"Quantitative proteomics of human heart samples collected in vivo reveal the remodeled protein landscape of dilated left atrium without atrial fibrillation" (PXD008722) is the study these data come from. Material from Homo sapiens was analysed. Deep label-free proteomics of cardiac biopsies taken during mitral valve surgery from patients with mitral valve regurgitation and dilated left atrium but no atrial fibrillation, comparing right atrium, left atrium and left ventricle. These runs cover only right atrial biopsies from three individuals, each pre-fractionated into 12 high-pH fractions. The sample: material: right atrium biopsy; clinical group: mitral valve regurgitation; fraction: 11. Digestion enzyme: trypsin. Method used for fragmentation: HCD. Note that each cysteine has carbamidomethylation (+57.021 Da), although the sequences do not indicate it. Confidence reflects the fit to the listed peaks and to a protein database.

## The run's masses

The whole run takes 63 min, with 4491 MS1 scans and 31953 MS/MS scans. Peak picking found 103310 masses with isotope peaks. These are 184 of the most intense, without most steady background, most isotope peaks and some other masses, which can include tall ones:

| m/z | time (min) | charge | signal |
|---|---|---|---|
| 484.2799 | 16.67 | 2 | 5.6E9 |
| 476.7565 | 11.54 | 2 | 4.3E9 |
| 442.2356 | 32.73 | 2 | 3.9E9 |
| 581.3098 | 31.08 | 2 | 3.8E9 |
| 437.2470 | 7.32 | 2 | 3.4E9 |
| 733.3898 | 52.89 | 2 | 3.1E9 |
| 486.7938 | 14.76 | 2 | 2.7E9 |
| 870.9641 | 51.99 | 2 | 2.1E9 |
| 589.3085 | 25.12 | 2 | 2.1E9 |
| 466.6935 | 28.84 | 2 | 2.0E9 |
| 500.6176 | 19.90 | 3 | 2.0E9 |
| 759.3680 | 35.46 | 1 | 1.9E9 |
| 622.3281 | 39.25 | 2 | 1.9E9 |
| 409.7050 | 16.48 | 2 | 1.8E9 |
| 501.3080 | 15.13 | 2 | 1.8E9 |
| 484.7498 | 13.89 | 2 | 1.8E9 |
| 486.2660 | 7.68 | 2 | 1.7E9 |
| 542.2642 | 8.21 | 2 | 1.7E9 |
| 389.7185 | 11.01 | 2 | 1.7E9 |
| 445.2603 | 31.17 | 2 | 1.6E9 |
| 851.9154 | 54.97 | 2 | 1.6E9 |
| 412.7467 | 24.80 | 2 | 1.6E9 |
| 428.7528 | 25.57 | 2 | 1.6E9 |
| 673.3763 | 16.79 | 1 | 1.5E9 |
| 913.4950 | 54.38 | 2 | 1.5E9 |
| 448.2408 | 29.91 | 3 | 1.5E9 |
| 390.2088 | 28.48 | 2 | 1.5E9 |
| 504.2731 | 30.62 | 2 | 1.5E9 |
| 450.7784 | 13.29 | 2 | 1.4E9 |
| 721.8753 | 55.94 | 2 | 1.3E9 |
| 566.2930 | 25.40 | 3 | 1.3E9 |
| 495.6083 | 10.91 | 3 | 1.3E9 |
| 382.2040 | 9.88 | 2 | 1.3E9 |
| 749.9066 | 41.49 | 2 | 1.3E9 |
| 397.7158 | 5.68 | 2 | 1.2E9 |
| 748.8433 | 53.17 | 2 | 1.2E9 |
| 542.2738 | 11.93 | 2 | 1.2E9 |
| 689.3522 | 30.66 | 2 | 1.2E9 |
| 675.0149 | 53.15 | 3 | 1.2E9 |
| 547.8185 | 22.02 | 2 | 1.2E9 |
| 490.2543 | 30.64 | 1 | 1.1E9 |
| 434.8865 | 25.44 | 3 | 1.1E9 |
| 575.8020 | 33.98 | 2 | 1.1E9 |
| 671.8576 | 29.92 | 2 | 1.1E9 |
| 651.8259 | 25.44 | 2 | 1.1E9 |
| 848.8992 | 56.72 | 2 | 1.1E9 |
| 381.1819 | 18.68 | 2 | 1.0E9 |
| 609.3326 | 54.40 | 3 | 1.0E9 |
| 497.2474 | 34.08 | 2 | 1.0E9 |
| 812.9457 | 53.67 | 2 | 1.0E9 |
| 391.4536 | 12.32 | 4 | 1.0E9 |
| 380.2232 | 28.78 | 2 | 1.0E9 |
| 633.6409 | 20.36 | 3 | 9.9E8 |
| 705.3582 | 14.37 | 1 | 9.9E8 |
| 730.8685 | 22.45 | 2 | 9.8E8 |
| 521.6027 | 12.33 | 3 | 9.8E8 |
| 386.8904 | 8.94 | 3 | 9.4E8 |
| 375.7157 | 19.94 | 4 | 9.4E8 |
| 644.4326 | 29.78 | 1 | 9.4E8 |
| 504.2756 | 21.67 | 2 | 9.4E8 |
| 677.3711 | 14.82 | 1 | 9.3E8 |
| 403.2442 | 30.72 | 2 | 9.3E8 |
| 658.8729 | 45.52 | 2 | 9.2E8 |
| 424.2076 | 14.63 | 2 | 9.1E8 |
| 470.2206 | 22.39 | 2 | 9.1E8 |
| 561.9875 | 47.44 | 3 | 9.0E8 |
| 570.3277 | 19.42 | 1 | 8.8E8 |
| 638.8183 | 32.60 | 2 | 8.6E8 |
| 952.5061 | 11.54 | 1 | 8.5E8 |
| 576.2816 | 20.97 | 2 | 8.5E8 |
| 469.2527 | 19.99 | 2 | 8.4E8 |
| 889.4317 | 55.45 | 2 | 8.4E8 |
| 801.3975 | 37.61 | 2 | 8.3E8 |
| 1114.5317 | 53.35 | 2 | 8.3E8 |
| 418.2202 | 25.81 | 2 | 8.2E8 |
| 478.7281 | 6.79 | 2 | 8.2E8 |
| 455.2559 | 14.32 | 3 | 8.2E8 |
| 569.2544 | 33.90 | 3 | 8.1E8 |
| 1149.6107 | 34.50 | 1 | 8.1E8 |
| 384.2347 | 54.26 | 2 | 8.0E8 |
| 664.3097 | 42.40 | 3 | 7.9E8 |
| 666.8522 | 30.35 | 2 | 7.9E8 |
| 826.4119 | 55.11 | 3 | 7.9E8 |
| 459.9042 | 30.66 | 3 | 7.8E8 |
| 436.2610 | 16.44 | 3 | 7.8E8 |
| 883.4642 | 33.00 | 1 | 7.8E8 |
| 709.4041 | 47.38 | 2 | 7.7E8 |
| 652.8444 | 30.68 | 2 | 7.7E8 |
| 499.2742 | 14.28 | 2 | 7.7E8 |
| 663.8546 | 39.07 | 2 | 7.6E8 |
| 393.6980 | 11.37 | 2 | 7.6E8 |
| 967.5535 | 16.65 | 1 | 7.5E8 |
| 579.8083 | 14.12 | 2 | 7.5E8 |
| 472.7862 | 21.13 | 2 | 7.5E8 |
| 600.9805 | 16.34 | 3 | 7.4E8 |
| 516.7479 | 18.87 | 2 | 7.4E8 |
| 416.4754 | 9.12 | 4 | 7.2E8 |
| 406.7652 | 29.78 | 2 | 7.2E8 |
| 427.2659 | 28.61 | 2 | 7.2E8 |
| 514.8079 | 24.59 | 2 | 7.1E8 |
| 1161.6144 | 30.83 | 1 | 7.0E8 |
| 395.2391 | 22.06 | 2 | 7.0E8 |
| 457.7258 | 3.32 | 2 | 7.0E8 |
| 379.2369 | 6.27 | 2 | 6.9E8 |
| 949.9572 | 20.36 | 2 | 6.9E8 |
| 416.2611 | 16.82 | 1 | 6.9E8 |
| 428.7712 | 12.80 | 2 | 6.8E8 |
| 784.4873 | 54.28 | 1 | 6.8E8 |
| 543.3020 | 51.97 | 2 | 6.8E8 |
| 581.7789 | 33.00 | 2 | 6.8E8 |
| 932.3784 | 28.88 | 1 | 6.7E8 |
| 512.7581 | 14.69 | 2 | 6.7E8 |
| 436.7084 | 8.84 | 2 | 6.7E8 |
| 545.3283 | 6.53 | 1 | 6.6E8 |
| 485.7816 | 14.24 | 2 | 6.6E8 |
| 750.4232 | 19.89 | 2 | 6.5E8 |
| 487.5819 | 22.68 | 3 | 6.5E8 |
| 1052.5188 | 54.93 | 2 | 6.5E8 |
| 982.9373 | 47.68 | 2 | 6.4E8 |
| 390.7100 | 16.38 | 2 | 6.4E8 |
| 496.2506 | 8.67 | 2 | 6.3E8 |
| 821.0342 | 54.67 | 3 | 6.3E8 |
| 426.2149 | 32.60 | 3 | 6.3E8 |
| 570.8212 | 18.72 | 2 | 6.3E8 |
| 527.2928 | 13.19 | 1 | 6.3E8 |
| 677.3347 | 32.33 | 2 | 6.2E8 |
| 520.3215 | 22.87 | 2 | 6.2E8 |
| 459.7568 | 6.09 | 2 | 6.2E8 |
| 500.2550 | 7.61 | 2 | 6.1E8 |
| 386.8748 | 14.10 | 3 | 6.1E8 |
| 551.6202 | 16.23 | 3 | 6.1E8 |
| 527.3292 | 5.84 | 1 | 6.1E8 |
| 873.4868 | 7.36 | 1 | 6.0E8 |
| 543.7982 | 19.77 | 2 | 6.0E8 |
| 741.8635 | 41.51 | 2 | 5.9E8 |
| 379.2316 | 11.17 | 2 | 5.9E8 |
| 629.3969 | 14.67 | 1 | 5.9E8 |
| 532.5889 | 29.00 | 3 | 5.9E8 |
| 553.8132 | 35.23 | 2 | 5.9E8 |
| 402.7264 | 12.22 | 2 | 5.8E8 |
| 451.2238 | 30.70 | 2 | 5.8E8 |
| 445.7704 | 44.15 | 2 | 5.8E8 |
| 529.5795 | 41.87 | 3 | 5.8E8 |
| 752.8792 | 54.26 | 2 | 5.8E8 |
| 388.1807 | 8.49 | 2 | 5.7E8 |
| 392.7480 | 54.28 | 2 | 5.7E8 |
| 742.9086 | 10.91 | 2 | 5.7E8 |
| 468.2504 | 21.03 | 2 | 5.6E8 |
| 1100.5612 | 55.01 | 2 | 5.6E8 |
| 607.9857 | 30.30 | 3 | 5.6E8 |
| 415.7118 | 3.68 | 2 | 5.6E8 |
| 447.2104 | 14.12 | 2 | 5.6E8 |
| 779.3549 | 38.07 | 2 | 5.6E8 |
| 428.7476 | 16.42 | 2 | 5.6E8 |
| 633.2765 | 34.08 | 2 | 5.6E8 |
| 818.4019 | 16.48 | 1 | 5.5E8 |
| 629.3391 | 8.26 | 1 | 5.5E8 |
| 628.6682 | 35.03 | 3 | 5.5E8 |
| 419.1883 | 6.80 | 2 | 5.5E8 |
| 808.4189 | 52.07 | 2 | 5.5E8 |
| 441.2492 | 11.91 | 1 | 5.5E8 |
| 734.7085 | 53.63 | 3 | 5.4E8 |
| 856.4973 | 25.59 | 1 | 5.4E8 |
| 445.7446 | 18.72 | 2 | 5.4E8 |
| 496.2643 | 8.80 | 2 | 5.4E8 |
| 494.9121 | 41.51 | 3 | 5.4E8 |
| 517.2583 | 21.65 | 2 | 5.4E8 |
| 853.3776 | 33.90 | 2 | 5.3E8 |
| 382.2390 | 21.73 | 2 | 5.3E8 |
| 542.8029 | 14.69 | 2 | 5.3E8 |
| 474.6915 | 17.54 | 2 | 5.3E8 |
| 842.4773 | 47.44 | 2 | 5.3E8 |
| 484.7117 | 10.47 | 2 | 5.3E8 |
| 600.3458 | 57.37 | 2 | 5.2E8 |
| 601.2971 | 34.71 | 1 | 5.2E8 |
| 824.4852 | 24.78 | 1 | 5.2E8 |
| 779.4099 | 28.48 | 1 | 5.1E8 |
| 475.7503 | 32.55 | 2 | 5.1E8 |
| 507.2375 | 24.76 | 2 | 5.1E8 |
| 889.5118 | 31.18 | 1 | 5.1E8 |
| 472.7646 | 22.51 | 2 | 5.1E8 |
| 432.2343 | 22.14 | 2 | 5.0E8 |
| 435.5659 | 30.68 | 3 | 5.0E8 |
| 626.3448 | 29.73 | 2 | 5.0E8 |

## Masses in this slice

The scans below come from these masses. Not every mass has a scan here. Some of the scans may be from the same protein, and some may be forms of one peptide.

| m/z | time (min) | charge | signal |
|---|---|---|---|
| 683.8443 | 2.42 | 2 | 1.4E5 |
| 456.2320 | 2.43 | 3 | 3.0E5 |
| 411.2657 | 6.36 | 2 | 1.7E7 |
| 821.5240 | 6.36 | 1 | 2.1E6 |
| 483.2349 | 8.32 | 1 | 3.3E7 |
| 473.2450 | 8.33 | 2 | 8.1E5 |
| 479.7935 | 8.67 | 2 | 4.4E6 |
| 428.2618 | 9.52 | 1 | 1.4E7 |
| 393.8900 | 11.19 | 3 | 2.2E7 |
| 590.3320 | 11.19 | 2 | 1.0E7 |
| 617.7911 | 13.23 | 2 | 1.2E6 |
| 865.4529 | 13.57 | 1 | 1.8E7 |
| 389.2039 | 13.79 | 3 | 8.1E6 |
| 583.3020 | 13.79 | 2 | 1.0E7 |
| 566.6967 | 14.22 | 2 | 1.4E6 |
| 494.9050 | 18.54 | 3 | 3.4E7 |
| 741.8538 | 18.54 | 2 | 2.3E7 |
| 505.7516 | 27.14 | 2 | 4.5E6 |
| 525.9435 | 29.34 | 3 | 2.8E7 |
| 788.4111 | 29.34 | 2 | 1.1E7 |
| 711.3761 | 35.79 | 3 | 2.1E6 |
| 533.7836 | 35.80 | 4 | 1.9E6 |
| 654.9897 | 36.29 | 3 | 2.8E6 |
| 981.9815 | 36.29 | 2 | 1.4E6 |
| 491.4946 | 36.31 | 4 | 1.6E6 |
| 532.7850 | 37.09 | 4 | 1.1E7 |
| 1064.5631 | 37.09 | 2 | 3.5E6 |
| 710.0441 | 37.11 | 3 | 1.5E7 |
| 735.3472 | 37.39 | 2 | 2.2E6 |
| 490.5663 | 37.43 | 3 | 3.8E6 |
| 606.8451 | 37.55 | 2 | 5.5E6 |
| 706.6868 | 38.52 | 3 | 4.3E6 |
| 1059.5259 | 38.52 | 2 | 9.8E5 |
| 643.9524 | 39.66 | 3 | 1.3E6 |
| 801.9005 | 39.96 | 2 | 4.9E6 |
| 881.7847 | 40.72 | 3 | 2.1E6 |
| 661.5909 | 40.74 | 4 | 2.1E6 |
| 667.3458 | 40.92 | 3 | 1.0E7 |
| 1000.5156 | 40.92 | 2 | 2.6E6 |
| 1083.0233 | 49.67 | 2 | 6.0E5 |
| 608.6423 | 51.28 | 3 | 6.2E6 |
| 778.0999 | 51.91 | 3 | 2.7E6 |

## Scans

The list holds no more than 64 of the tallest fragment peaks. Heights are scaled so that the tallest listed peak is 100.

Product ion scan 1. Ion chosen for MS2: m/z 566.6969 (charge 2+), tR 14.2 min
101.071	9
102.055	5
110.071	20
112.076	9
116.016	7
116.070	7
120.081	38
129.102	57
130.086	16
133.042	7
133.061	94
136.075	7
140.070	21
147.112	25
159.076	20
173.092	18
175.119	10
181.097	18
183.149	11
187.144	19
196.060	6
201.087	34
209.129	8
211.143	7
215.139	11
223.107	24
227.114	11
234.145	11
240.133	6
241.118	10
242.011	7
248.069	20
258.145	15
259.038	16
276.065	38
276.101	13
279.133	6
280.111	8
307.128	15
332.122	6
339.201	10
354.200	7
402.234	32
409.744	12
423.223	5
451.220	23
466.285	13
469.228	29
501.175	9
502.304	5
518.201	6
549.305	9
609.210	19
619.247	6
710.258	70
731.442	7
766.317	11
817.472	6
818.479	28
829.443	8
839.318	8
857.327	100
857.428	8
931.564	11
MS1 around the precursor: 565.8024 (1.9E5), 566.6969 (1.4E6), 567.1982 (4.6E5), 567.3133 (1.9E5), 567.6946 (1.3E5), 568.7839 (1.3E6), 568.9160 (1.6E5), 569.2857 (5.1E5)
Annotated peaks: none
Possible peptides: unknown

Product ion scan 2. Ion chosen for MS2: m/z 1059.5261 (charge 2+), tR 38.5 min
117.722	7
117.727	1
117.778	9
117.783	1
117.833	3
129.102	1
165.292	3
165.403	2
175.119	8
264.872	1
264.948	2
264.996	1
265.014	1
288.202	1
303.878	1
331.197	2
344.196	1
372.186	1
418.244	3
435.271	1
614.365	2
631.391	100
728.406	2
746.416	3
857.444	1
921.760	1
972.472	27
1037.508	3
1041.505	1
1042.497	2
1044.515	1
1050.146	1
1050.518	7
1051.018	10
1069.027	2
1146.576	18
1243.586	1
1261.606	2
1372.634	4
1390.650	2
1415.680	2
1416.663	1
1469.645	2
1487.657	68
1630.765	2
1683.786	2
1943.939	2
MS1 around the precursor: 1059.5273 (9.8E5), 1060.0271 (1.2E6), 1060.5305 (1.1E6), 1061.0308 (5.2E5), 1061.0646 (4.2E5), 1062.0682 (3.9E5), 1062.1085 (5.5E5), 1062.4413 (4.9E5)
Annotated peaks: 175.119 y1+, 288.202 y2+, 435.271 y3+, 631.391 y5+, 746.416 y6+, 1146.576 y10+, 1261.606 y11+, 1390.650 y12+, 372.186 b4+, 728.406 b7+, 857.444 b8+, 972.472 b9+, 1243.586 b12+, 1372.634 b13+, 1487.657 b14+, 1683.786 b16+, 1943.939 b18+, 418.244 y3-NH3+, 614.365 y5-NH3+, 1630.765 y14-NH3+, 1041.505 b10-H2O+, 1469.645 b14-H2O+, 1050.518 precursor-H2O++, 1051.018 precursor-NH3++, 344.196 internal-PVF
Possible peptides:
  GTVNVTREDSPSEDPVFLR (prob. 0.99)
From: cGMP-dependent protein kinase 1 (PRKG1, Q13976)

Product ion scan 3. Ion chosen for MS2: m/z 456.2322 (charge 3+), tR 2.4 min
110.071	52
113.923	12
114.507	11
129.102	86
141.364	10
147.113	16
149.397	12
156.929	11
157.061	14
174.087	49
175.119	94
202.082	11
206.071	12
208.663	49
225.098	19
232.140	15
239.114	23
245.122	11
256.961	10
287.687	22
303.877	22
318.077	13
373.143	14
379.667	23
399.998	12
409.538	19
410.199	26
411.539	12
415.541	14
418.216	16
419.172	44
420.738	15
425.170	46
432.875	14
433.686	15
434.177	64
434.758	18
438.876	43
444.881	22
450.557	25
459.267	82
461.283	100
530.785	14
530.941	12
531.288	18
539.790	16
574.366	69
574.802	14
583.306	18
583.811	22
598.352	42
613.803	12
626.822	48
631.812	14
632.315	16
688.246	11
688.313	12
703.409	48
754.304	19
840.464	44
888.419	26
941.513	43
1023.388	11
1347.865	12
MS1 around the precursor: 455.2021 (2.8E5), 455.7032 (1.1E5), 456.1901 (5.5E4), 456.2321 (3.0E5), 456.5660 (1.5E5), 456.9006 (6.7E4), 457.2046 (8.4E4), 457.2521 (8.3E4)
Annotated peaks: 175.119 y1+, 461.283 y4+, 574.366 y5+, 287.687 y5++, 703.409 y6+, 840.464 y7+, 420.738 y7++, 941.513 y8+, 539.790 y9++, 583.306 y10++, 626.822 y11++, 418.216 y11+++, 202.082 b2+, 530.785 y9-H2O++, 174.087 a2+, 450.557 precursor-NH3+++, 225.098 internal-SH, 239.114 internal-HT, 110.071 Imm-H, 531.288 y9-H2O++ iso1, 583.811 y10++ iso1
Possible peptides:
  NSSHTHELGTKR (prob. 0.99)
From: A-kinase anchor protein 6 (AKAP6, Q13023)

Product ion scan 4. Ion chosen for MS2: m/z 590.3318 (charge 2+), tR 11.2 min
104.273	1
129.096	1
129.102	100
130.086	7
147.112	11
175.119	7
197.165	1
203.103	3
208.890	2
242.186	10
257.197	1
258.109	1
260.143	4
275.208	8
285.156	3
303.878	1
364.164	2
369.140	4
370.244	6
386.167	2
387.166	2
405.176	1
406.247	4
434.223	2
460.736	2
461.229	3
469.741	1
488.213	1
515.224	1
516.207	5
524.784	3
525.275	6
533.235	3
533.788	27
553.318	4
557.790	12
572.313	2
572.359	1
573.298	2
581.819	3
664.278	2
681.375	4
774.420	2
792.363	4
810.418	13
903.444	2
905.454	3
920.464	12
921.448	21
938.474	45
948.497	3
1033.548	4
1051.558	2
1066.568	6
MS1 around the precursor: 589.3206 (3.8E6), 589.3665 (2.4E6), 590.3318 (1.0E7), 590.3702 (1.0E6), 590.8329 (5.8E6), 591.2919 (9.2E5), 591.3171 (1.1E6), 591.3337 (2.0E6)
Annotated peaks: 147.112 y1+, 275.208 y2+, 406.247 y3+, 553.318 y4+, 681.375 y5+, 810.418 y6+, 938.474 y7+, 469.741 y7++, 1066.568 y8+, 533.788 y8++, 242.186 b2+, 370.244 b3+, 774.420 b6+, 905.454 b7+, 1033.548 b8+, 129.102 y1-H2O+, 130.086 y1-NH3+, 257.197 y2-H2O+, 920.464 y7-H2O+, 921.448 y7-NH3+, 460.736 y7-H2O++, 461.229 y7-NH3++, 524.784 y8-H2O++, 525.275 y8-NH3++, 581.819 precursor-NH3++, 258.109 internal-QE, 260.143 internal-MK, 386.167 internal-QEQ, 387.166 internal-EQF-H2O, 405.176 internal-EQF, 533.235 internal-QEQF
Possible peptides:
  IKQEQFMKK (prob. 0.99)
From: Small ribosomal subunit protein uS15m (MRPS15, P82914)

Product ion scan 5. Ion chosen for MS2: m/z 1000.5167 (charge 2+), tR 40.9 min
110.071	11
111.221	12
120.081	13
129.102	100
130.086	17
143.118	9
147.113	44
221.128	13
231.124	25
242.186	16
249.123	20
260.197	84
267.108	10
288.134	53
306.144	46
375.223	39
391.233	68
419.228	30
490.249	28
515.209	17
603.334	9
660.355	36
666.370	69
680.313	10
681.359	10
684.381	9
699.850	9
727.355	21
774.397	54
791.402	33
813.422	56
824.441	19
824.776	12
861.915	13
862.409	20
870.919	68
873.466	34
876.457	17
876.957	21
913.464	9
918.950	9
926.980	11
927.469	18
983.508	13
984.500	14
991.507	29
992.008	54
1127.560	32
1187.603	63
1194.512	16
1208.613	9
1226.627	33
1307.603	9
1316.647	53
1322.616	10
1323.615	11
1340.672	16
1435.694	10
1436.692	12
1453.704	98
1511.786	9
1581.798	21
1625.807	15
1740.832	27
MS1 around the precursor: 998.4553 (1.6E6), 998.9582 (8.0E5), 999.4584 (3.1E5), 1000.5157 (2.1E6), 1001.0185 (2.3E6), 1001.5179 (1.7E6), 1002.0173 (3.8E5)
Annotated peaks: 147.113 y1+, 260.197 y2+, 375.223 y3+, 490.249 y4+, 603.334 y5+, 660.355 y6+, 774.397 y7+, 873.466 y8+, 1187.603 y10+, 1316.647 y11+, 1453.704 y12+, 727.355 y12++, 1581.798 y13+, 791.402 y13++, 876.457 y15++, 926.980 y16++, 249.123 b2+, 306.144 b3+, 419.228 b4+, 684.381 b6+, 813.422 b7+, 1127.560 b9+, 1226.627 b10+, 1340.672 b11+, 1625.807 b14+, 1740.832 b15+, 870.919 b15++, 927.469 b16++, 129.102 y1-H2O+, 130.086 y1-NH3+, 242.186 y2-H2O+, 983.508 y9-H2O+, 984.500 y9-NH3+, 1435.694 y12-H2O+, 288.134 b3-H2O+, 666.370 b6-H2O+, 1208.613 b10-H2O+, 861.915 b15-H2O++, 862.409 b15-NH3++, 918.950 b16-NH3++, 221.128 a2+, 391.233 a4+, 991.507 precursor-H2O++, 992.008 precursor-NH3++, 267.108 internal-HE, 110.071 Imm-H, 120.081 Imm-F, 876.957 y15++ iso1, 1436.692 y12-H2O+ iso1
Possible peptides:
  FTGIKHEWQVNGLDDIK (prob. 0.99)
From: Cofilin-2 (CFL2, Q9Y281)

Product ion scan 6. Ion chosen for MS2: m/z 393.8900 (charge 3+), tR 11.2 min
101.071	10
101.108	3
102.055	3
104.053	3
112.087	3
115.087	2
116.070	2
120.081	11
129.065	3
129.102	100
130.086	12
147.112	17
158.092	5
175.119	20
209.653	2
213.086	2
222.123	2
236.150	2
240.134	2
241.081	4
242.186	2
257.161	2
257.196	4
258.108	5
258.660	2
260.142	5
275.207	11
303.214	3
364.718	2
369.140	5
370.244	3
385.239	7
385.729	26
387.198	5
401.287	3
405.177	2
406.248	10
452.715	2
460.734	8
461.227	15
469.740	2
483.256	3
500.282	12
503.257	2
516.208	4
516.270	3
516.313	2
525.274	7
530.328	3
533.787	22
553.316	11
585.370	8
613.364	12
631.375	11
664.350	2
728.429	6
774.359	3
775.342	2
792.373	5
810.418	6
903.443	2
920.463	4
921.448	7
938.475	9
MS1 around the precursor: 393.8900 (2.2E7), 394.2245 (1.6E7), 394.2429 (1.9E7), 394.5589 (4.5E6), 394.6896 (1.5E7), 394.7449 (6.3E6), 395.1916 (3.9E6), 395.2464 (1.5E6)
Same neutral mass as scan 4, in a different charge state and at about the same time. The peaks in common include scan 4's y1+, y2+, y3+, y4+, y6+, y7+, y7++ and y8++.
Annotated peaks: 147.112 y1+, 275.207 y2+, 406.248 y3+, 553.316 y4+, 810.418 y6+, 938.475 y7+, 469.740 y7++, 533.787 y8++, 242.186 b2+, 370.244 b3+, 129.102 y1-H2O+, 130.086 y1-NH3+, 257.196 y2-H2O+, 664.350 y5-NH3+, 920.463 y7-H2O+, 921.448 y7-NH3+, 460.734 y7-H2O++, 461.227 y7-NH3++, 525.274 y8-NH3++, 405.177 internal-EQF, 101.071 Imm-Q, 101.108 Imm-K, 102.055 Imm-E, 104.053 Imm-M, 120.081 Imm-F
Possible peptides:
  IKQEQFMKK (prob. 0.99)
From: Small ribosomal subunit protein uS15m (MRPS15, P82914)

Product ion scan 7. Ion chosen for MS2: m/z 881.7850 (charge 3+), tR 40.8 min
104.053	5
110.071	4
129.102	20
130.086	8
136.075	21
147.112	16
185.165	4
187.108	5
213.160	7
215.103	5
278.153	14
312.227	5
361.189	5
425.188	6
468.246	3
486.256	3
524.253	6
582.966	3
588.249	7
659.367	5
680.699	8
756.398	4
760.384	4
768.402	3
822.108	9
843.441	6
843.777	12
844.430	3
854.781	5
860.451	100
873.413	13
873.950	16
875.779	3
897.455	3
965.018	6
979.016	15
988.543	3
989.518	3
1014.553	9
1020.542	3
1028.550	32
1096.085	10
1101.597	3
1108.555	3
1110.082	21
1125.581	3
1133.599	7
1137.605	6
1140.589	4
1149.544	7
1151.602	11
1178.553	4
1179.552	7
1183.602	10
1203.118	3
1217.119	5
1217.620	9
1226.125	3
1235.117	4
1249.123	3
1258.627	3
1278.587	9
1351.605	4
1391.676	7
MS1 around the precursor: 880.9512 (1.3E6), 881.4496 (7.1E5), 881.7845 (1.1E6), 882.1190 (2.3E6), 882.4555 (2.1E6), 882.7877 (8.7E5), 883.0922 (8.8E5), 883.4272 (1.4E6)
Annotated peaks: 147.112 y1+, 278.153 y2+, 425.188 y3+, 588.249 y4+, 897.455 y7+, 1108.555 y9+, 1020.542 y17++, 1133.599 y19++, 843.441 y21+++, 215.103 b2+, 768.402 b13++, 873.950 b15++, 979.016 b17++, 1028.550 b18++, 1110.082 b19++, 1183.602 b20++, 1249.123 b21++, 129.102 y1-H2O+, 130.086 y1-NH3+, 361.189 y3-CH4SO+, 524.253 y4-CH4SO+, 988.543 y17-CH4SO++, 1101.597 y19-CH4SO++, 187.108 a2+, 860.451 precursor-CH4SO+++, 875.779 precursor-H2O+++, 104.053 Imm-M, 136.075 Imm-Y, 843.777 y21+++ iso1
Possible peptides:
  DVYPEPPRRTPVQPNPIVYM(+15.99)MK (prob. 0.90)
From: NADH dehydrogenase [ubiquinone] 1 beta subcomplex subunit 10 (NDUFB10, O96000)

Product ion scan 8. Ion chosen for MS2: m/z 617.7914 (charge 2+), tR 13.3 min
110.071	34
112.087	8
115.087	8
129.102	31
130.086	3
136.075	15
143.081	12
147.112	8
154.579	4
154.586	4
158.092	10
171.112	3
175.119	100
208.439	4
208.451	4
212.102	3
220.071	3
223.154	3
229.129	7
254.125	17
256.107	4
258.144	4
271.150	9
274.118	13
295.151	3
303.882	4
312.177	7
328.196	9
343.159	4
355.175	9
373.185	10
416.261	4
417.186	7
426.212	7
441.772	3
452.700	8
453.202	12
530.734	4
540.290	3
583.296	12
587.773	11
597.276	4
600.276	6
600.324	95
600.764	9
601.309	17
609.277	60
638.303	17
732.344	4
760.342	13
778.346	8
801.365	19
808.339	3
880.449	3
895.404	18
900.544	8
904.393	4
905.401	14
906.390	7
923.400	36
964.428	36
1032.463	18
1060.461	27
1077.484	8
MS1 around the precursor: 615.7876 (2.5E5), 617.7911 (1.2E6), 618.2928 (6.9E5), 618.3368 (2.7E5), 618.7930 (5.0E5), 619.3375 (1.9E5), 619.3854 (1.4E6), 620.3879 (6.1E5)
Annotated peaks: 175.119 y1+, 312.177 y2+, 638.303 y4+, 801.365 y5+, 964.428 y6+, 271.150 b2+, 597.276 b4+, 760.342 b5+, 923.400 b6+, 1060.461 b7+, 530.734 b7++, 158.092 y1-NH3+, 295.151 y2-NH3+, 254.125 b2-NH3+, 417.186 b3-NH3+, 453.202 b6-H2O++, 732.344 a5+, 895.404 a6+, 1032.463 a7+, 609.277 precursor-NH3++, 110.071 Imm-H, 112.087 Imm-R-NH3, 136.075 Imm-Y
Possible peptides:
  NRYYYYHR (prob. 0.99)
From: NADH dehydrogenase [ubiquinone] 1 beta subcomplex subunit 10 (NDUFB10, O96000)

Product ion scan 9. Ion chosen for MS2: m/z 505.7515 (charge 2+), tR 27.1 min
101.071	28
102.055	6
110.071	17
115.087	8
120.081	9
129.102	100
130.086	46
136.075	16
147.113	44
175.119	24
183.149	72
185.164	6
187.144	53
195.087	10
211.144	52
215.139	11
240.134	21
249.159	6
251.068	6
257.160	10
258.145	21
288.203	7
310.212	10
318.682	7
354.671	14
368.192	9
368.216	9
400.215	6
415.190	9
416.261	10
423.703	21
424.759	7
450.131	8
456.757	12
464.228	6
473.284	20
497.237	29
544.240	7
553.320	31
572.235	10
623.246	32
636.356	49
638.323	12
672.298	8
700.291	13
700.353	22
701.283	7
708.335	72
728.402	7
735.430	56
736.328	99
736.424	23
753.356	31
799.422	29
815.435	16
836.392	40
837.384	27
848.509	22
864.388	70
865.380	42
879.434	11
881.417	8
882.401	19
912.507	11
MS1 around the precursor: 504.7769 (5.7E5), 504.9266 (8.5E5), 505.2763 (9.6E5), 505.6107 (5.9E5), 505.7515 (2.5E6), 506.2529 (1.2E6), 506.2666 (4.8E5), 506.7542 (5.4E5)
Annotated peaks: 147.113 y1+, 753.356 y6+, 882.401 y7+, 258.145 b2+, 623.246 b5+, 736.328 b6+, 864.388 b7+, 129.102 y1-H2O+, 130.086 y1-NH3+, 257.160 y2-H2O+, 865.380 y7-NH3+, 240.134 b2-H2O+, 708.335 a6+, 836.392 a7+, 497.237 precursor-NH3++, 101.071 Imm-Q, 102.055 Imm-E
Possible peptides:
  KEM(+15.99)AM(+15.99)LQK (prob. 0.90)
From: Synaptonemal complex protein 3 (SYCP3, Q8IZU3)

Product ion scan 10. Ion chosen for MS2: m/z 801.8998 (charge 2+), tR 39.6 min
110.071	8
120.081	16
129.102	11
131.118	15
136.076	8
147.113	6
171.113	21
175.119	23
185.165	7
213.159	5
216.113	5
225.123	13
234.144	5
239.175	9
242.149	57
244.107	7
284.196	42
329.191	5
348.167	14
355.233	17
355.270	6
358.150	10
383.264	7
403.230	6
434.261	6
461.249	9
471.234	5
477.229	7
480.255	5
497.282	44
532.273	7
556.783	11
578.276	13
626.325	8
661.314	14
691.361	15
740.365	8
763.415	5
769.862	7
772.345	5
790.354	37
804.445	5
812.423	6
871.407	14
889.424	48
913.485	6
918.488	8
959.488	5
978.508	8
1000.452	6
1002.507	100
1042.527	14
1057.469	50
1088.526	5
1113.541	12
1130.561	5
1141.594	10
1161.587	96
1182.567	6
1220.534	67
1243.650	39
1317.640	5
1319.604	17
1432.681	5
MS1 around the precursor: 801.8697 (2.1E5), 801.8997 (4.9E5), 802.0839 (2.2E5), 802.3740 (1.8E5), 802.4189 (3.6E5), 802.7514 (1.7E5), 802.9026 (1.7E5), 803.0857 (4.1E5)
Annotated peaks: 175.119 y1+, 497.282 y5+, 626.325 y6+, 740.365 y7+, 871.407 y8+, 1000.452 y9+, 1057.469 y10+, 1220.534 y11+, 1319.604 y12+, 1432.681 y13+, 171.113 b2+, 284.196 b3+, 383.264 b4+, 480.255 y5-NH3+, 355.270 a4+, 136.076 Imm-Y
Possible peptides:
  VALVYGQ(+0.98)MNEPPGAR (prob. 0.99)
From: ATP synthase F(1) complex subunit beta, mitochondrial (ATP5F1B, P06576)

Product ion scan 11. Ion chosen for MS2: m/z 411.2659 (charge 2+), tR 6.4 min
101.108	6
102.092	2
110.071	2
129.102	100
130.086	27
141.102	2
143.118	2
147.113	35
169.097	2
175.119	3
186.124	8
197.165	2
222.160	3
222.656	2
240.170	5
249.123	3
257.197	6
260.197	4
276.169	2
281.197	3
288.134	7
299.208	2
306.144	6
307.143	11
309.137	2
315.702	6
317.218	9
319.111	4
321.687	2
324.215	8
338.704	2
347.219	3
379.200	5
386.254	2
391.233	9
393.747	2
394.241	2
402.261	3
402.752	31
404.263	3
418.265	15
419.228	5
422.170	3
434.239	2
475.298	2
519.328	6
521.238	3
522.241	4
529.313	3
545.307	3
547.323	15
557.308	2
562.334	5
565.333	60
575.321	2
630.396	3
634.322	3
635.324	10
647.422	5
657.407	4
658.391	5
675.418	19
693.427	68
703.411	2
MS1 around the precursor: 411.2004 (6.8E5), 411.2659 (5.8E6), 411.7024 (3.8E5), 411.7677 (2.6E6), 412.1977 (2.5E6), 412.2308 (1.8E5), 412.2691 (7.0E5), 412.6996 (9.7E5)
Annotated peaks: 147.113 y1+, 260.197 y2+, 317.218 y3+, 418.265 y4+, 565.333 y5+, 693.427 y6+, 347.219 y6++, 257.197 b2+, 404.263 b3+, 562.334 b5+, 675.418 b6+, 129.102 y1-H2O+, 130.086 y1-NH3+, 299.208 y3-H2O+, 547.323 y5-H2O+, 338.704 y6-NH3++, 240.170 b2-NH3+, 386.254 b3-H2O+, 545.307 b5-NH3+, 657.407 b6-H2O+, 658.391 b6-NH3+, 101.108 a1+, 647.422 a6+, 402.261 precursor-H2O++, 402.752 precursor-NH3++, 249.123 internal-FT, 276.169 internal-KF, 288.134 internal-FTG-H2O, 306.144 internal-FTG, 419.228 internal-FTGI, 434.239 internal-KFTG
Possible peptides:
  KKFTGIK (prob. 0.99)
From: Cofilin-2 (CFL2, Q9Y281)

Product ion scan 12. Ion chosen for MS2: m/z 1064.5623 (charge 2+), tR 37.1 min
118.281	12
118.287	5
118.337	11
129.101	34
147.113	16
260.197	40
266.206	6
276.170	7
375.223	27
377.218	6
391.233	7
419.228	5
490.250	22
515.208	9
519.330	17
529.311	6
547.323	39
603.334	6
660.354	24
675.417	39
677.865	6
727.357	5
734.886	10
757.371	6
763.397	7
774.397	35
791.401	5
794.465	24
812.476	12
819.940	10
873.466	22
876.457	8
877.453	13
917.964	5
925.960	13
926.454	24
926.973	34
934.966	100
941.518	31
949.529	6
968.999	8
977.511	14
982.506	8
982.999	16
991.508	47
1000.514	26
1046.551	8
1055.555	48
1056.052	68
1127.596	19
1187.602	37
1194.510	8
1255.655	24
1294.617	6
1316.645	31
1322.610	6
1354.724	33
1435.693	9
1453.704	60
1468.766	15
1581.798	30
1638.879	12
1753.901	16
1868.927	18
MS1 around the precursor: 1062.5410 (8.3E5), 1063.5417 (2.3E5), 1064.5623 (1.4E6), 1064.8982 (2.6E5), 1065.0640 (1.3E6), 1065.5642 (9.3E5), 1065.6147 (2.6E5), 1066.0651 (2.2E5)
Against scan 5, the neutral mass is about 128.09 Da heavier. Shared peaks include that scan's y10+, y11+, y12+, y12++, y13+, y13++, y15++ and y16++. Shifted by that mass: scan 5's b2+ to 377.218 (b3+ here), b4+ to 547.323 (b5+ here), b6+ to 812.476 (b7+ here), b7+ to 941.518 (b8+ here), b9+ to 1255.655 (b10+ here).
Annotated peaks: 147.113 y1+, 260.197 y2+, 375.223 y3+, 490.250 y4+, 603.334 y5+, 660.354 y6+, 774.397 y7+, 873.466 y8+, 1187.602 y10+, 1316.645 y11+, 1453.704 y12+, 727.357 y12++, 1581.798 y13+, 791.401 y13++, 876.457 y15++, 926.973 y16++, 1000.514 y17++, 276.170 b2+, 377.218 b3+, 547.323 b5+, 675.417 b6+, 812.476 b7+, 941.518 b8+, 1127.596 b9+, 1255.655 b10+, 1354.724 b11+, 677.865 b11++, 1468.766 b12+, 734.886 b12++, 763.397 b13++, 1638.879 b14+, 819.940 b14++, 1753.901 b15+, 877.453 b15++, 1868.927 b16+, 934.966 b16++, 991.508 b17++, 129.101 y1-H2O+, 757.371 y7-NH3+, 1435.693 y12-H2O+, 529.311 b5-H2O+, 794.465 b7-H2O+, 925.960 b16-H2O++, 926.454 b16-NH3++, 982.506 b17-H2O++, 982.999 b17-NH3++, 519.330 a5+, 1055.555 precursor-H2O++, 1056.052 precursor-NH3++, 419.228 internal-FTGI
Possible peptides:
  KFTGIKHEWQVNGLDDIK (prob. 0.99)
From: Cofilin-2 (CFL2, Q9Y281)

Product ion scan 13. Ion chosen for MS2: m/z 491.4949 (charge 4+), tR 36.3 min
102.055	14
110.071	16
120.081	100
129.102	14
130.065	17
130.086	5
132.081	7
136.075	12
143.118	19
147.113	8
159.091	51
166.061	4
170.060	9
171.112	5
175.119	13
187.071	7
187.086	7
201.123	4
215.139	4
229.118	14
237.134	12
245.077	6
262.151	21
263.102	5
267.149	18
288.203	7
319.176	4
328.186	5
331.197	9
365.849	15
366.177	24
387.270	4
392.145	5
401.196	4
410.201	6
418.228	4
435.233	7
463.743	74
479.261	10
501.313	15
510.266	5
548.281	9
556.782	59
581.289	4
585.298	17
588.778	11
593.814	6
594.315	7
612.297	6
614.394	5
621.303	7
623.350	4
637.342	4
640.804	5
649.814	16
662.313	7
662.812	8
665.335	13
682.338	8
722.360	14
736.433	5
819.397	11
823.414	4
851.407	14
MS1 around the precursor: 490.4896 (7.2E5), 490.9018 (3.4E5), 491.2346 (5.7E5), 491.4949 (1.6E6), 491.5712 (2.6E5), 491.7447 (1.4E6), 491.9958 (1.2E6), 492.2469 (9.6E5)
Annotated peaks: 175.119 y1+, 262.151 y2+, 585.298 y5+, 435.233 y7++, 463.743 y8++, 556.782 y9++, 621.303 y10++, 649.814 y11++, 237.134 b2+, 366.177 b3+, 479.261 b4+, 665.335 b5+, 722.360 b6+, 851.407 b7+, 612.297 y10-H2O++, 640.804 y11-H2O++, 637.342 a5+, 823.414 a7+, 187.071 internal-GE, 102.055 Imm-E, 110.071 Imm-H, 159.091 Imm-W
Possible peptides:
  VHELWGEWGQRPPESR (prob. 0.99)
From: Perilipin-5 (PLIN5, Q00G26)

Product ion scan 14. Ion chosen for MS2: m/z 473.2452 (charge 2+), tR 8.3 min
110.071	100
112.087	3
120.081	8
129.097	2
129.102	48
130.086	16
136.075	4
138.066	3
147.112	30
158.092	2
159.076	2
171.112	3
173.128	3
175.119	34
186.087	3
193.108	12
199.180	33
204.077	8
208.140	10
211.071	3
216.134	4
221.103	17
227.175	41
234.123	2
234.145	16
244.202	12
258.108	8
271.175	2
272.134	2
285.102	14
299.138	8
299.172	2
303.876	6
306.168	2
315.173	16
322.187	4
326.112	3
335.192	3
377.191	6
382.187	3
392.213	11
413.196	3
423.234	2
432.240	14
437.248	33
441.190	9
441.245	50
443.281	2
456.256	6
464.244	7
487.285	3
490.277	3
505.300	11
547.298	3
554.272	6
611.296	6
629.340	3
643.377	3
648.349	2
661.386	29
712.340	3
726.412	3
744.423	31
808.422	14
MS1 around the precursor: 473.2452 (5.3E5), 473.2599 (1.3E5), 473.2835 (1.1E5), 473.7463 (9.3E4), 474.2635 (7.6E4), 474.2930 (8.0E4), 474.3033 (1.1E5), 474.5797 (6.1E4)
Annotated peaks: 147.112 y1+, 234.145 y2+, 335.192 y3+, 392.213 y4+, 505.300 y5+, 661.386 y7+, 808.422 y8+, 285.102 b2+, 441.190 b4+, 554.272 b5+, 611.296 b6+, 712.340 b7+, 129.102 y1-H2O+, 130.086 y1-NH3+, 216.134 y2-H2O+, 487.285 y5-H2O+, 643.377 y7-H2O+, 744.423 y8-CH4SO+, 221.103 b2-CH4SO+, 377.191 b4-CH4SO+, 490.277 b5-CH4SO+, 547.298 b6-CH4SO+, 648.349 b7-CH4SO+, 413.196 a4+, 441.245 precursor-CH4SO++, 464.244 precursor-H2O++, 159.076 internal-GT, 171.112 internal-LG, 110.071 Imm-H
Possible peptides:
  HM(+15.99)GVLGTSK (prob. 0.99)
From: Phosphorylase b kinase regulatory subunit alpha, skeletal muscle isoform (PHKA1, P46020)

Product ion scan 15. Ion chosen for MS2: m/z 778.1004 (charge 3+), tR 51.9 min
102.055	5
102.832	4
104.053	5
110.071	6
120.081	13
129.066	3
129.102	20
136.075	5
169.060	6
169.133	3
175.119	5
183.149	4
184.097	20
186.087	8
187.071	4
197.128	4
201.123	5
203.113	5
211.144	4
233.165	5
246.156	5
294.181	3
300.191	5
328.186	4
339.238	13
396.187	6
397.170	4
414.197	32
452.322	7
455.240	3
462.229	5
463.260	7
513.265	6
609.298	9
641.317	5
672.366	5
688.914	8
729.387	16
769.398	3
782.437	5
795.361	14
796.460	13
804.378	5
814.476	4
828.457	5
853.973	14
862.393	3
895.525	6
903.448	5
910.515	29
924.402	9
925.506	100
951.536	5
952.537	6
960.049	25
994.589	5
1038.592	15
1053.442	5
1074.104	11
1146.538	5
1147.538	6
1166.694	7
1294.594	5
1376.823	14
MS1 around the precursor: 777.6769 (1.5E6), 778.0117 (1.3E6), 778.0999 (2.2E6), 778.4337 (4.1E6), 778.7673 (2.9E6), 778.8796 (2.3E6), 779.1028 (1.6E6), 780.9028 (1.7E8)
Annotated peaks: 175.119 y1+, 672.366 y6+, 729.387 y7+, 828.457 y8+, 925.506 y9+, 463.260 y9++, 1038.592 y10+, 1166.694 y11+, 1376.823 y13+, 688.914 y13++, 796.460 y16++, 853.973 y17++, 910.515 y18++, 960.049 y19++, 1074.104 y20++, 186.087 b2+, 414.197 b3+, 513.265 b4+, 951.536 y19-NH3++, 169.060 b2-NH3+, 396.187 b3-H2O+, 397.170 b3-NH3+, 129.066 internal-GA, 169.133 internal-PV-CO, 183.149 internal-PI-CO, 197.128 internal-PV, 211.144 internal-PI, 300.191 internal-K(+100.02)V-CO, 328.186 internal-K(+100.02)V, 339.238 internal-PIK, 452.322 internal-PIKI, 102.055 Imm-E
Possible peptides:
  GQK(+100.02)VLDSGAPIKIPVGPETLGR (prob. 0.90)
From: ATP synthase F(1) complex subunit beta, mitochondrial (ATP5F1B, P06576)

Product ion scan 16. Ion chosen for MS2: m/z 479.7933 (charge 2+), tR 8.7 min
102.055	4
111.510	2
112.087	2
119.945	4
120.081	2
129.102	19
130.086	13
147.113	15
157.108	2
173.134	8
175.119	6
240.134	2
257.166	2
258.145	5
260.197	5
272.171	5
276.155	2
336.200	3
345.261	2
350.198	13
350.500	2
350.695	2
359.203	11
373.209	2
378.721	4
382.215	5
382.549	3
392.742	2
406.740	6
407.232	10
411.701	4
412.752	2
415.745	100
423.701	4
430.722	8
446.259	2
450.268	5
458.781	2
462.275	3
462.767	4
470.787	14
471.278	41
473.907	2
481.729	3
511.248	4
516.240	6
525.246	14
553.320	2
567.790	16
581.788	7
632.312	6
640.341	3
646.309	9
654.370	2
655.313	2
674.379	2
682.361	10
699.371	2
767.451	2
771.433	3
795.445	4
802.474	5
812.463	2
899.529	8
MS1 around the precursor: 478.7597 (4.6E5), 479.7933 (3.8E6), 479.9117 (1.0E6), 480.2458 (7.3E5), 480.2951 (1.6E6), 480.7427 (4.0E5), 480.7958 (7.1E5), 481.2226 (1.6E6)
Annotated peaks: 147.113 y1+, 260.197 y2+, 446.259 y4+, 802.474 y7+, 257.166 b4++, 350.198 b6++, 406.740 b7++, 129.102 y1-H2O+, 130.086 y1-NH3+, 553.320 b5-NH3+, 682.361 b6-NH3+, 795.445 b7-NH3+, 470.787 precursor-H2O++, 471.278 precursor-NH3++, 102.055 Imm-E, 112.087 Imm-R-NH3
Possible peptides:
  RSLRGELK (prob. 0.95)
From: 5-formyltetrahydrofolate cyclo-ligase (MTHFS, P49914)

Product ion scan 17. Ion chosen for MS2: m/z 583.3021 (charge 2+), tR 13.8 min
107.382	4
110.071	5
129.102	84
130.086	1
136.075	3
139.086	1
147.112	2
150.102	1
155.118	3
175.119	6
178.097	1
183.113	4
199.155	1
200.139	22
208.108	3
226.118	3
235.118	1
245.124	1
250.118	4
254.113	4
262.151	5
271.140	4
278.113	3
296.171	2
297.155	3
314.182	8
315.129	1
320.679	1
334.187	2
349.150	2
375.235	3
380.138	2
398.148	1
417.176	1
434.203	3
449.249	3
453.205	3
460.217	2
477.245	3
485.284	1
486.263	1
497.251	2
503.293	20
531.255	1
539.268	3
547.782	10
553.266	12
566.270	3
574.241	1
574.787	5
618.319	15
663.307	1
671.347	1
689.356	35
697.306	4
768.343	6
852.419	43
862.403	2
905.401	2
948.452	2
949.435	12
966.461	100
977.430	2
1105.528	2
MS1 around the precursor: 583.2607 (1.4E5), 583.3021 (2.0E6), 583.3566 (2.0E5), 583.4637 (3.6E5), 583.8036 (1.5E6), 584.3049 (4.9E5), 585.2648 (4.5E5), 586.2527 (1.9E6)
Annotated peaks: 175.119 y1+, 262.151 y2+, 375.235 y3+, 503.293 y4+, 618.319 y5+, 689.356 y6+, 852.419 y7+, 966.461 y8+, 547.782 y9++, 200.139 b2+, 314.182 b3+, 477.245 b4+, 663.307 b6+, 245.124 y2-NH3+, 485.284 y4-H2O+, 486.263 y4-NH3+, 671.347 y6-H2O+, 948.452 y8-H2O+, 949.435 y8-NH3+, 539.268 y9-NH3++, 183.113 b2-NH3+, 296.171 b3-H2O+, 297.155 b3-NH3+, 460.217 b4-NH3+, 531.255 b5-NH3+, 449.249 a4+, 574.787 precursor-NH3++, 250.118 internal-NY-CO, 278.113 internal-NY, 315.129 internal-ADQ, 349.150 internal-NYA, 136.075 Imm-Y
Possible peptides:
  AKNYADQISR (prob. 0.99)
From: C-Jun-amino-terminal kinase-interacting protein 3 (MAPK8IP3, Q9UPT6) (or a close relative)

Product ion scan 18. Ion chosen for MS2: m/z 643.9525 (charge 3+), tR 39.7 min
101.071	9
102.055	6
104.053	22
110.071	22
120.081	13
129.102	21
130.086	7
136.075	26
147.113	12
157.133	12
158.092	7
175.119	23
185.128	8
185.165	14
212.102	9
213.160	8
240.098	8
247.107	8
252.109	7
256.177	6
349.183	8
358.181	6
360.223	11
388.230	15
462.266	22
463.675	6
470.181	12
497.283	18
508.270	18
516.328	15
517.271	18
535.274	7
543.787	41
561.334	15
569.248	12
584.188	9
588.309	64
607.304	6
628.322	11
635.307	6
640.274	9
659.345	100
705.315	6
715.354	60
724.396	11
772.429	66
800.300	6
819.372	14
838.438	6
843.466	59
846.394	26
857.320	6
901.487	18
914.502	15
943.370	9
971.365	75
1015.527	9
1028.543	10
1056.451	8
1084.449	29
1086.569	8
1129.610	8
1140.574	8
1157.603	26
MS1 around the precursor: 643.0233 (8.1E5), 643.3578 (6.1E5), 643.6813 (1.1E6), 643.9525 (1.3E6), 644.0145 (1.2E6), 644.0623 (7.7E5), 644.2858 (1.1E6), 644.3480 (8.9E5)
Annotated peaks: 147.113 y1+, 360.223 y3+, 497.283 y4+, 628.322 y5+, 715.354 y6+, 358.181 y6++, 846.394 y7+, 640.274 b5+, 800.300 b6+, 857.320 b7+, 971.365 b8+, 1084.449 b9+, 129.102 y1-H2O+, 130.086 y1-NH3+, 705.315 y12-H2O++, 819.372 y14-H2O++, 247.107 a2+, 943.370 a8+, 1056.451 a9+, 470.181 internal-SMHN, 101.071 Imm-Q, 104.053 Imm-M, 110.071 Imm-H, 136.075 Imm-Y
Possible peptides:
  (-17.03)-QYLDHCGNLMSMHNVK (prob. 0.99)
From: Cyclin-dependent kinase 18 (CDK18, Q07002)

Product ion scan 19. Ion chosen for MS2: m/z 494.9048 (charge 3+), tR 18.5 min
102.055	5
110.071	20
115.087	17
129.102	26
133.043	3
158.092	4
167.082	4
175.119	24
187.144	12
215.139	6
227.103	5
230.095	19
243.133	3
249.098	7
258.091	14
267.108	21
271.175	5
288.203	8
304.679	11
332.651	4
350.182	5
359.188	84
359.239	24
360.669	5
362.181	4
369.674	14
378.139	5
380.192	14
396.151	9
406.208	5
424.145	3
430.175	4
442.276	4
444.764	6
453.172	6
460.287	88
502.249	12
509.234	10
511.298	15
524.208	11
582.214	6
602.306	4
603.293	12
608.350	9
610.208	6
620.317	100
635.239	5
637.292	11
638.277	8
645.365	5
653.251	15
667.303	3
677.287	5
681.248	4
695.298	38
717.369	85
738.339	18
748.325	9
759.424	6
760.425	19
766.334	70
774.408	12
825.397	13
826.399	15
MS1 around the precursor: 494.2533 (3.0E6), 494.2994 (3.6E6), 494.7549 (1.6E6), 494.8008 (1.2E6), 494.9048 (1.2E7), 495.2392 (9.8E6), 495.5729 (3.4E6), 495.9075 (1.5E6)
Annotated peaks: 175.119 y1+, 288.203 y2+, 359.239 y3+, 460.287 y4+, 620.317 y5+, 717.369 y6+, 359.188 y6++, 243.133 b2+, 380.192 b3+, 509.234 b4+, 638.277 b5+, 695.298 b6+, 766.334 b7+, 158.092 y1-NH3+, 271.175 y2-NH3+, 442.276 y4-H2O+, 602.306 y5-H2O+, 603.293 y5-NH3+, 350.182 y6-H2O++, 362.181 b3-H2O+, 677.287 b6-H2O+, 748.325 b7-H2O+, 215.139 a2+, 667.303 a6+, 738.339 a7+, 230.095 internal-PC-CO, 249.098 internal-EH-H2O, 258.091 internal-PC, 267.108 internal-EH, 378.139 internal-EHE-H2O, 396.151 internal-EHE, 430.175 internal-APCT, 453.172 internal-HEEG, 102.055 Imm-E, 110.071 Imm-H, 133.043 Imm-C(cam)
Possible peptides:
  LEHEEGAPCTAIR (prob. 0.99)
From: Cyclin-dependent kinase 18 (CDK18, Q07002) (or a close relative)

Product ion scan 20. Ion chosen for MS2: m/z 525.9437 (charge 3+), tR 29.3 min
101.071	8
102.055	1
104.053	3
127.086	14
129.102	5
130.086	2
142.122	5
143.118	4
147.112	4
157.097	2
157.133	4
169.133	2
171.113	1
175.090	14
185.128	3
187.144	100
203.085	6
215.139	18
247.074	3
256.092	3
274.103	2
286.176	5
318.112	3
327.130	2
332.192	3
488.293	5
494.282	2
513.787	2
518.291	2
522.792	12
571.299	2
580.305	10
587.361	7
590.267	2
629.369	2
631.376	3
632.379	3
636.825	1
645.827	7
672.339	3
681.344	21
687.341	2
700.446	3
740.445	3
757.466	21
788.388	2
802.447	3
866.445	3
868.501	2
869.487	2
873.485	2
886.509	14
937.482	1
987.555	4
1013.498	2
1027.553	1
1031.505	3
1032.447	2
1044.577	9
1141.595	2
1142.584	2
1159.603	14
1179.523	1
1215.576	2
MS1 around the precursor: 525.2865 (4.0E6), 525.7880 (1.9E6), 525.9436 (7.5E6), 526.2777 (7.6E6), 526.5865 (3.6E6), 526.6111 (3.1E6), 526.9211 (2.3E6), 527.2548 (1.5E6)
Annotated peaks: 147.112 y1+, 332.192 y3+, 488.293 y4+, 587.361 y5+, 700.446 y6+, 757.466 y7+, 886.509 y8+, 987.555 y9+, 494.282 y9++, 1044.577 y10+, 522.792 y10++, 1159.603 y11+, 580.305 y11++, 645.827 y12++, 681.344 y13++, 215.139 b2+, 286.176 b3+, 129.102 y1-H2O+, 130.086 y1-NH3+, 740.445 y7-NH3+, 868.501 y8-H2O+, 869.487 y8-NH3+, 1027.553 y10-NH3+, 513.787 y10-H2O++, 1141.595 y11-H2O+, 1142.584 y11-NH3+, 571.299 y11-H2O++, 636.825 y12-H2O++, 672.339 y13-H2O++, 187.144 a2+, 143.118 internal-GL-CO, 157.133 internal-IA-CO, 171.113 internal-GL, 175.090 internal-AM-CO, 185.128 internal-IA, 203.085 internal-AM, 247.074 internal-MD, 256.092 internal-DGT-H2O, 274.103 internal-DGT, 318.112 internal-AMD, 101.071 Imm-Q, 102.055 Imm-E, 104.053 Imm-M
Possible peptides:
  TIAMDGTEGLVRGQK (prob. 0.99)
From: ATP synthase F(1) complex subunit beta, mitochondrial (ATP5F1B, P06576)

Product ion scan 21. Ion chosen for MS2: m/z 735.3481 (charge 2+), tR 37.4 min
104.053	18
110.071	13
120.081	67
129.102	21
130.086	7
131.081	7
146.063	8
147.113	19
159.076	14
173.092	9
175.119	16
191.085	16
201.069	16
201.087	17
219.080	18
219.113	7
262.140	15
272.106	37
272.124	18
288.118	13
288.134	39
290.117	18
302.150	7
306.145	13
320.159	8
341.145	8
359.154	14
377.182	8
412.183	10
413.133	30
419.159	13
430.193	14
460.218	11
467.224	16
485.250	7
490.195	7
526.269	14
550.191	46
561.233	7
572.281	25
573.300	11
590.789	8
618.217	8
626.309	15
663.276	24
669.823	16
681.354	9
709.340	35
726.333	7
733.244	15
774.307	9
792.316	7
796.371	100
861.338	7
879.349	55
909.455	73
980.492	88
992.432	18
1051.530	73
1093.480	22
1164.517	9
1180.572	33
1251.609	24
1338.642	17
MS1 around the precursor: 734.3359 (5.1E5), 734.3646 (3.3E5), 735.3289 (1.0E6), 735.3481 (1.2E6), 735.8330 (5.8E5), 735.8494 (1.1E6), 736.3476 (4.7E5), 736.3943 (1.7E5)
Annotated peaks: 175.119 y1+, 485.250 y3+, 572.281 y4+, 709.340 y5+, 796.371 y6+, 909.455 y7+, 980.492 y8+, 1051.530 y9+, 526.269 y9++, 1180.572 y10+, 590.789 y10++, 1251.609 y11+, 626.309 y11++, 1338.642 y12+, 669.823 y12++, 219.080 b2+, 290.117 b3+, 419.159 b4+, 490.195 b5+, 561.233 b6+, 201.069 b2-H2O+, 272.106 b3-H2O+, 191.085 a2+, 726.333 precursor-H2O++, 131.081 internal-SA-CO, 159.076 internal-SA, 173.092 internal-AE-CO, 201.087 internal-AE, 272.124 internal-AEA, 288.118 internal-SAE, 359.154 internal-SAEA, 104.053 Imm-M, 110.071 Imm-H, 120.081 Imm-F
Possible peptides:
  MSAEAALSHSYFR (prob. 0.99)
From: Cyclin-dependent kinase 18 (CDK18, Q07002)

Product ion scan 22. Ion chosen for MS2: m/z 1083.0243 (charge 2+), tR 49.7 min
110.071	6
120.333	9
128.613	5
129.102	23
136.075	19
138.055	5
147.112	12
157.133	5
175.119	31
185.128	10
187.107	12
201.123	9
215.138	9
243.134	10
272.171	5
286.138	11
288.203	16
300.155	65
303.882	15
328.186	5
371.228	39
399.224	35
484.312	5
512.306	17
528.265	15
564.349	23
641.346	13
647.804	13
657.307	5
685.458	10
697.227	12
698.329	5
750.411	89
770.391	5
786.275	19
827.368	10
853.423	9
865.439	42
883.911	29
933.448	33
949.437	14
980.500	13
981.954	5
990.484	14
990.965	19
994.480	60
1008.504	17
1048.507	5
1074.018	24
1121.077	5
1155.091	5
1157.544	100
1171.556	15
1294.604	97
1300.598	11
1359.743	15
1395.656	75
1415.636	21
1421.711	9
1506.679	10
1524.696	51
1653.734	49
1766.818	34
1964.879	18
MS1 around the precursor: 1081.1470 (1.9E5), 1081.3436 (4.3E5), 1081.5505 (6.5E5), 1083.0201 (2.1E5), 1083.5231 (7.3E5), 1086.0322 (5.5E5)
Annotated peaks: 175.119 y1+, 288.203 y2+, 564.349 y4+, 750.411 y6+, 865.439 y7+, 994.480 y8+, 1157.544 y9+, 1294.604 y10+, 647.804 y10++, 1395.656 y11+, 698.329 y11++, 1524.696 y12+, 1653.734 y13+, 827.368 y13++, 1766.818 y14+, 883.911 y14++, 933.448 y15++, 990.965 y16++, 185.128 b2+, 300.155 b3+, 399.224 b4+, 512.306 b5+, 641.346 b6+, 770.391 b7+, 1008.504 b9+, 1171.556 b10+, 1300.598 b11+, 1415.636 b12+, 1506.679 y12-H2O+, 981.954 y16-H2O++, 853.423 b8-H2O+, 990.484 b9-H2O+, 157.133 a2+, 371.228 a4+, 484.312 a5+, 980.500 a9+, 1074.018 precursor-H2O++, 215.138 internal-LE-CO, 243.134 internal-LE, 286.138 internal-ADV, 328.186 internal-DVL, 110.071 Imm-H, 136.075 Imm-Y
Possible peptides:
  LADVLEETHYEN(+0.98)GEYIIR (prob. 0.99)
From: cGMP-dependent protein kinase 1 (PRKG1, Q13976)

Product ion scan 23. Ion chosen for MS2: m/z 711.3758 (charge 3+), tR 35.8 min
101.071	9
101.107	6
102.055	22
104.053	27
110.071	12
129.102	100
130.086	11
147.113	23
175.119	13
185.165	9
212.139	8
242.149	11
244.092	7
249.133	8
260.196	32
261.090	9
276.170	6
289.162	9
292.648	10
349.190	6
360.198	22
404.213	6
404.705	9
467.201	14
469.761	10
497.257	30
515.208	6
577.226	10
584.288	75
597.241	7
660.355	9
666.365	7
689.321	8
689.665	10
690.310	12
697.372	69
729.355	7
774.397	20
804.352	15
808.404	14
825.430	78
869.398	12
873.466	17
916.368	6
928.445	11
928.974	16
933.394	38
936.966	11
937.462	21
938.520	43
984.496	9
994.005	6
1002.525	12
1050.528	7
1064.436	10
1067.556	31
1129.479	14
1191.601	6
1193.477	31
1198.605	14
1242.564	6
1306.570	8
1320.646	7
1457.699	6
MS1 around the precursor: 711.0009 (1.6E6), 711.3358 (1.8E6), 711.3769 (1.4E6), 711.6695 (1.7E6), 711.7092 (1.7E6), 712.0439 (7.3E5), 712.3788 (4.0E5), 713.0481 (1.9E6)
Compared with scan 12, this peptide measures about 4.00 Da heavier. Shared peaks include that scan's b2+, y1+, y2+, y6+, y7+ and y8+. Shifted by that mass, divided by the ion's charge: that scan's b16++ to 936.966, y10+ to 1191.601, y11+ to 1320.646, y12+ to 1457.699, y12++ to 729.355.
Annotated peaks: 147.113 y1+, 260.196 y2+, 660.355 y6+, 774.397 y7+, 873.466 y8+, 1191.601 y10+, 1320.646 y11+, 1457.699 y12+, 729.355 y12++, 928.974 y16++, 276.170 b2+, 936.966 b16++, 129.102 y1-H2O+, 130.086 y1-NH3+, 984.496 y9-NH3+, 994.005 y17-NH3++, 928.445 b16-NH3++, 101.107 a1+, 101.071 Imm-Q, 102.055 Imm-E, 110.071 Imm-H, 937.462 b16++ iso1
Possible peptides:
  KFTGIKHEW(+3.99)QVNGLDDIK (prob. 0.90)
From: Cofilin-2 (CFL2, Q9Y281)

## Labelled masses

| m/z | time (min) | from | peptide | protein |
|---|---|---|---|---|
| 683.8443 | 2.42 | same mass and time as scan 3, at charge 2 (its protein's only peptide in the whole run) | NSSHTHELGTKR | AKAP6 (rests on one peptide) |
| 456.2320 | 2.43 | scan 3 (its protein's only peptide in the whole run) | NSSHTHELGTKR | AKAP6 (rests on one peptide) |
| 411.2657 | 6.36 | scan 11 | KKFTGIK | CFL2 |
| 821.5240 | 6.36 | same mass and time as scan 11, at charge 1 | KKFTGIK | CFL2 |
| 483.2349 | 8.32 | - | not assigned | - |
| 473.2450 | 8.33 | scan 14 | HM(+15.99)GVLGTSK | PHKA1 |
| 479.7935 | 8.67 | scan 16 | RSLRGELK | MTHFS |
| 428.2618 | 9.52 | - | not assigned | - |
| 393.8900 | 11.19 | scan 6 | IKQEQFMKK | MRPS15 |
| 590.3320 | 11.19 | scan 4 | IKQEQFMKK | MRPS15 |
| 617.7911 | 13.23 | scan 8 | NRYYYYHR | NDUFB10 |
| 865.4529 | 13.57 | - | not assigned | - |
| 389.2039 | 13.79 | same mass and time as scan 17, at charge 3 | AKNYADQISR | MAPK8IP3 (or a close relative) |
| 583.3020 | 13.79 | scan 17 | AKNYADQISR | MAPK8IP3 (or a close relative) |
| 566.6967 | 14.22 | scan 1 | not assigned | - |
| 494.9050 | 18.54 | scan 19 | LEHEEGAPCTAIR | CDK18 (or a close relative) |
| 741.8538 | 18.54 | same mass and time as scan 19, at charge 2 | LEHEEGAPCTAIR | CDK18 (or a close relative) |
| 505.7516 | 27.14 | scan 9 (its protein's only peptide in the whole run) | KEM(+15.99)AM(+15.99)LQK | SYCP3 (rests on one peptide) |
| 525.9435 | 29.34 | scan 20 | TIAMDGTEGLVRGQK | ATP5F1B |
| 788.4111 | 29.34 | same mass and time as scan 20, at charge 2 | TIAMDGTEGLVRGQK | ATP5F1B |
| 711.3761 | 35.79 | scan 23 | KFTGIKHEW(+3.99)QVNGLDDIK | CFL2 |
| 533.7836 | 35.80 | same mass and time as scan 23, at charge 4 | KFTGIKHEW(+3.99)QVNGLDDIK | CFL2 |
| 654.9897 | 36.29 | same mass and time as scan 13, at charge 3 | VHELWGEWGQRPPESR | PLIN5 |
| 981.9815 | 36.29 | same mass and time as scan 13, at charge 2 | VHELWGEWGQRPPESR | PLIN5 |
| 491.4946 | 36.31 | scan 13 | VHELWGEWGQRPPESR | PLIN5 |
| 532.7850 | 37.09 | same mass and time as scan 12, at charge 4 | KFTGIKHEWQVNGLDDIK | CFL2 |
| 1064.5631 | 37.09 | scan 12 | KFTGIKHEWQVNGLDDIK | CFL2 |
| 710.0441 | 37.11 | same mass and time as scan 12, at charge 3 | KFTGIKHEWQVNGLDDIK | CFL2 |
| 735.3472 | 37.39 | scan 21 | MSAEAALSHSYFR | CDK18 |
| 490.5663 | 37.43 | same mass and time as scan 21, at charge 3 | MSAEAALSHSYFR | CDK18 |
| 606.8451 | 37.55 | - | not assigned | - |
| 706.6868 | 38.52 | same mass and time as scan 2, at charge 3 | GTVNVTREDSPSEDPVFLR | PRKG1 |
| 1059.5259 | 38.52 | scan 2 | GTVNVTREDSPSEDPVFLR | PRKG1 |
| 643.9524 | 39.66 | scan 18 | (-17.03)-QYLDHCGNLMSMHNVK | CDK18 |
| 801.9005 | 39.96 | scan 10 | VALVYGQ(+0.98)MNEPPGAR | ATP5F1B |
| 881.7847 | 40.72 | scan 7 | DVYPEPPRRTPVQPNPIVYM(+15.99)MK | NDUFB10 |
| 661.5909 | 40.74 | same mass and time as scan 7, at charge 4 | DVYPEPPRRTPVQPNPIVYM(+15.99)MK | NDUFB10 |
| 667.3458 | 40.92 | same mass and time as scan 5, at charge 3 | FTGIKHEWQVNGLDDIK | CFL2 |
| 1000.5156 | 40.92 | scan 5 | FTGIKHEWQVNGLDDIK | CFL2 |
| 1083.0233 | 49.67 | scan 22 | LADVLEETHYEN(+0.98)GEYIIR | PRKG1 |
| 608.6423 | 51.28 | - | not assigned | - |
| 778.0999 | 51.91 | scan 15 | GQK(+100.02)VLDSGAPIKIPVGPETLGR | ATP5F1B |

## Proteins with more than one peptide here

- Scans 2 and 22: 2 peptides of cGMP-dependent protein kinase 1 (PRKG1, Q13976). These scans cover residues 233-250 and 264-282 of its 671 residues.
- Scans 5, 11, 12 and 23: 3 peptides of Cofilin-2 (CFL2, Q9Y281). These scans cover residues 126-144 of its 166 residues.
- Scans 7 and 8: 2 peptides of NADH dehydrogenase [ubiquinone] 1 beta subcomplex subunit 10 (NDUFB10, O96000). These scans cover residues 8-29 and 53-60 of its 172 residues.
- Scans 10, 15 and 20: 3 peptides of ATP synthase F(1) complex subunit beta, mitochondrial (ATP5F1B, P06576). These scans cover residues 110-143 and 265-279 of its 529 residues.
- Scans 18, 19 and 21: 3 peptides of Cyclin-dependent kinase 18 (CDK18, Q07002). These scans cover residues 177-189, 228-243 and 414-426 of its 474 residues. 1 of the peptides could also come from a close relative.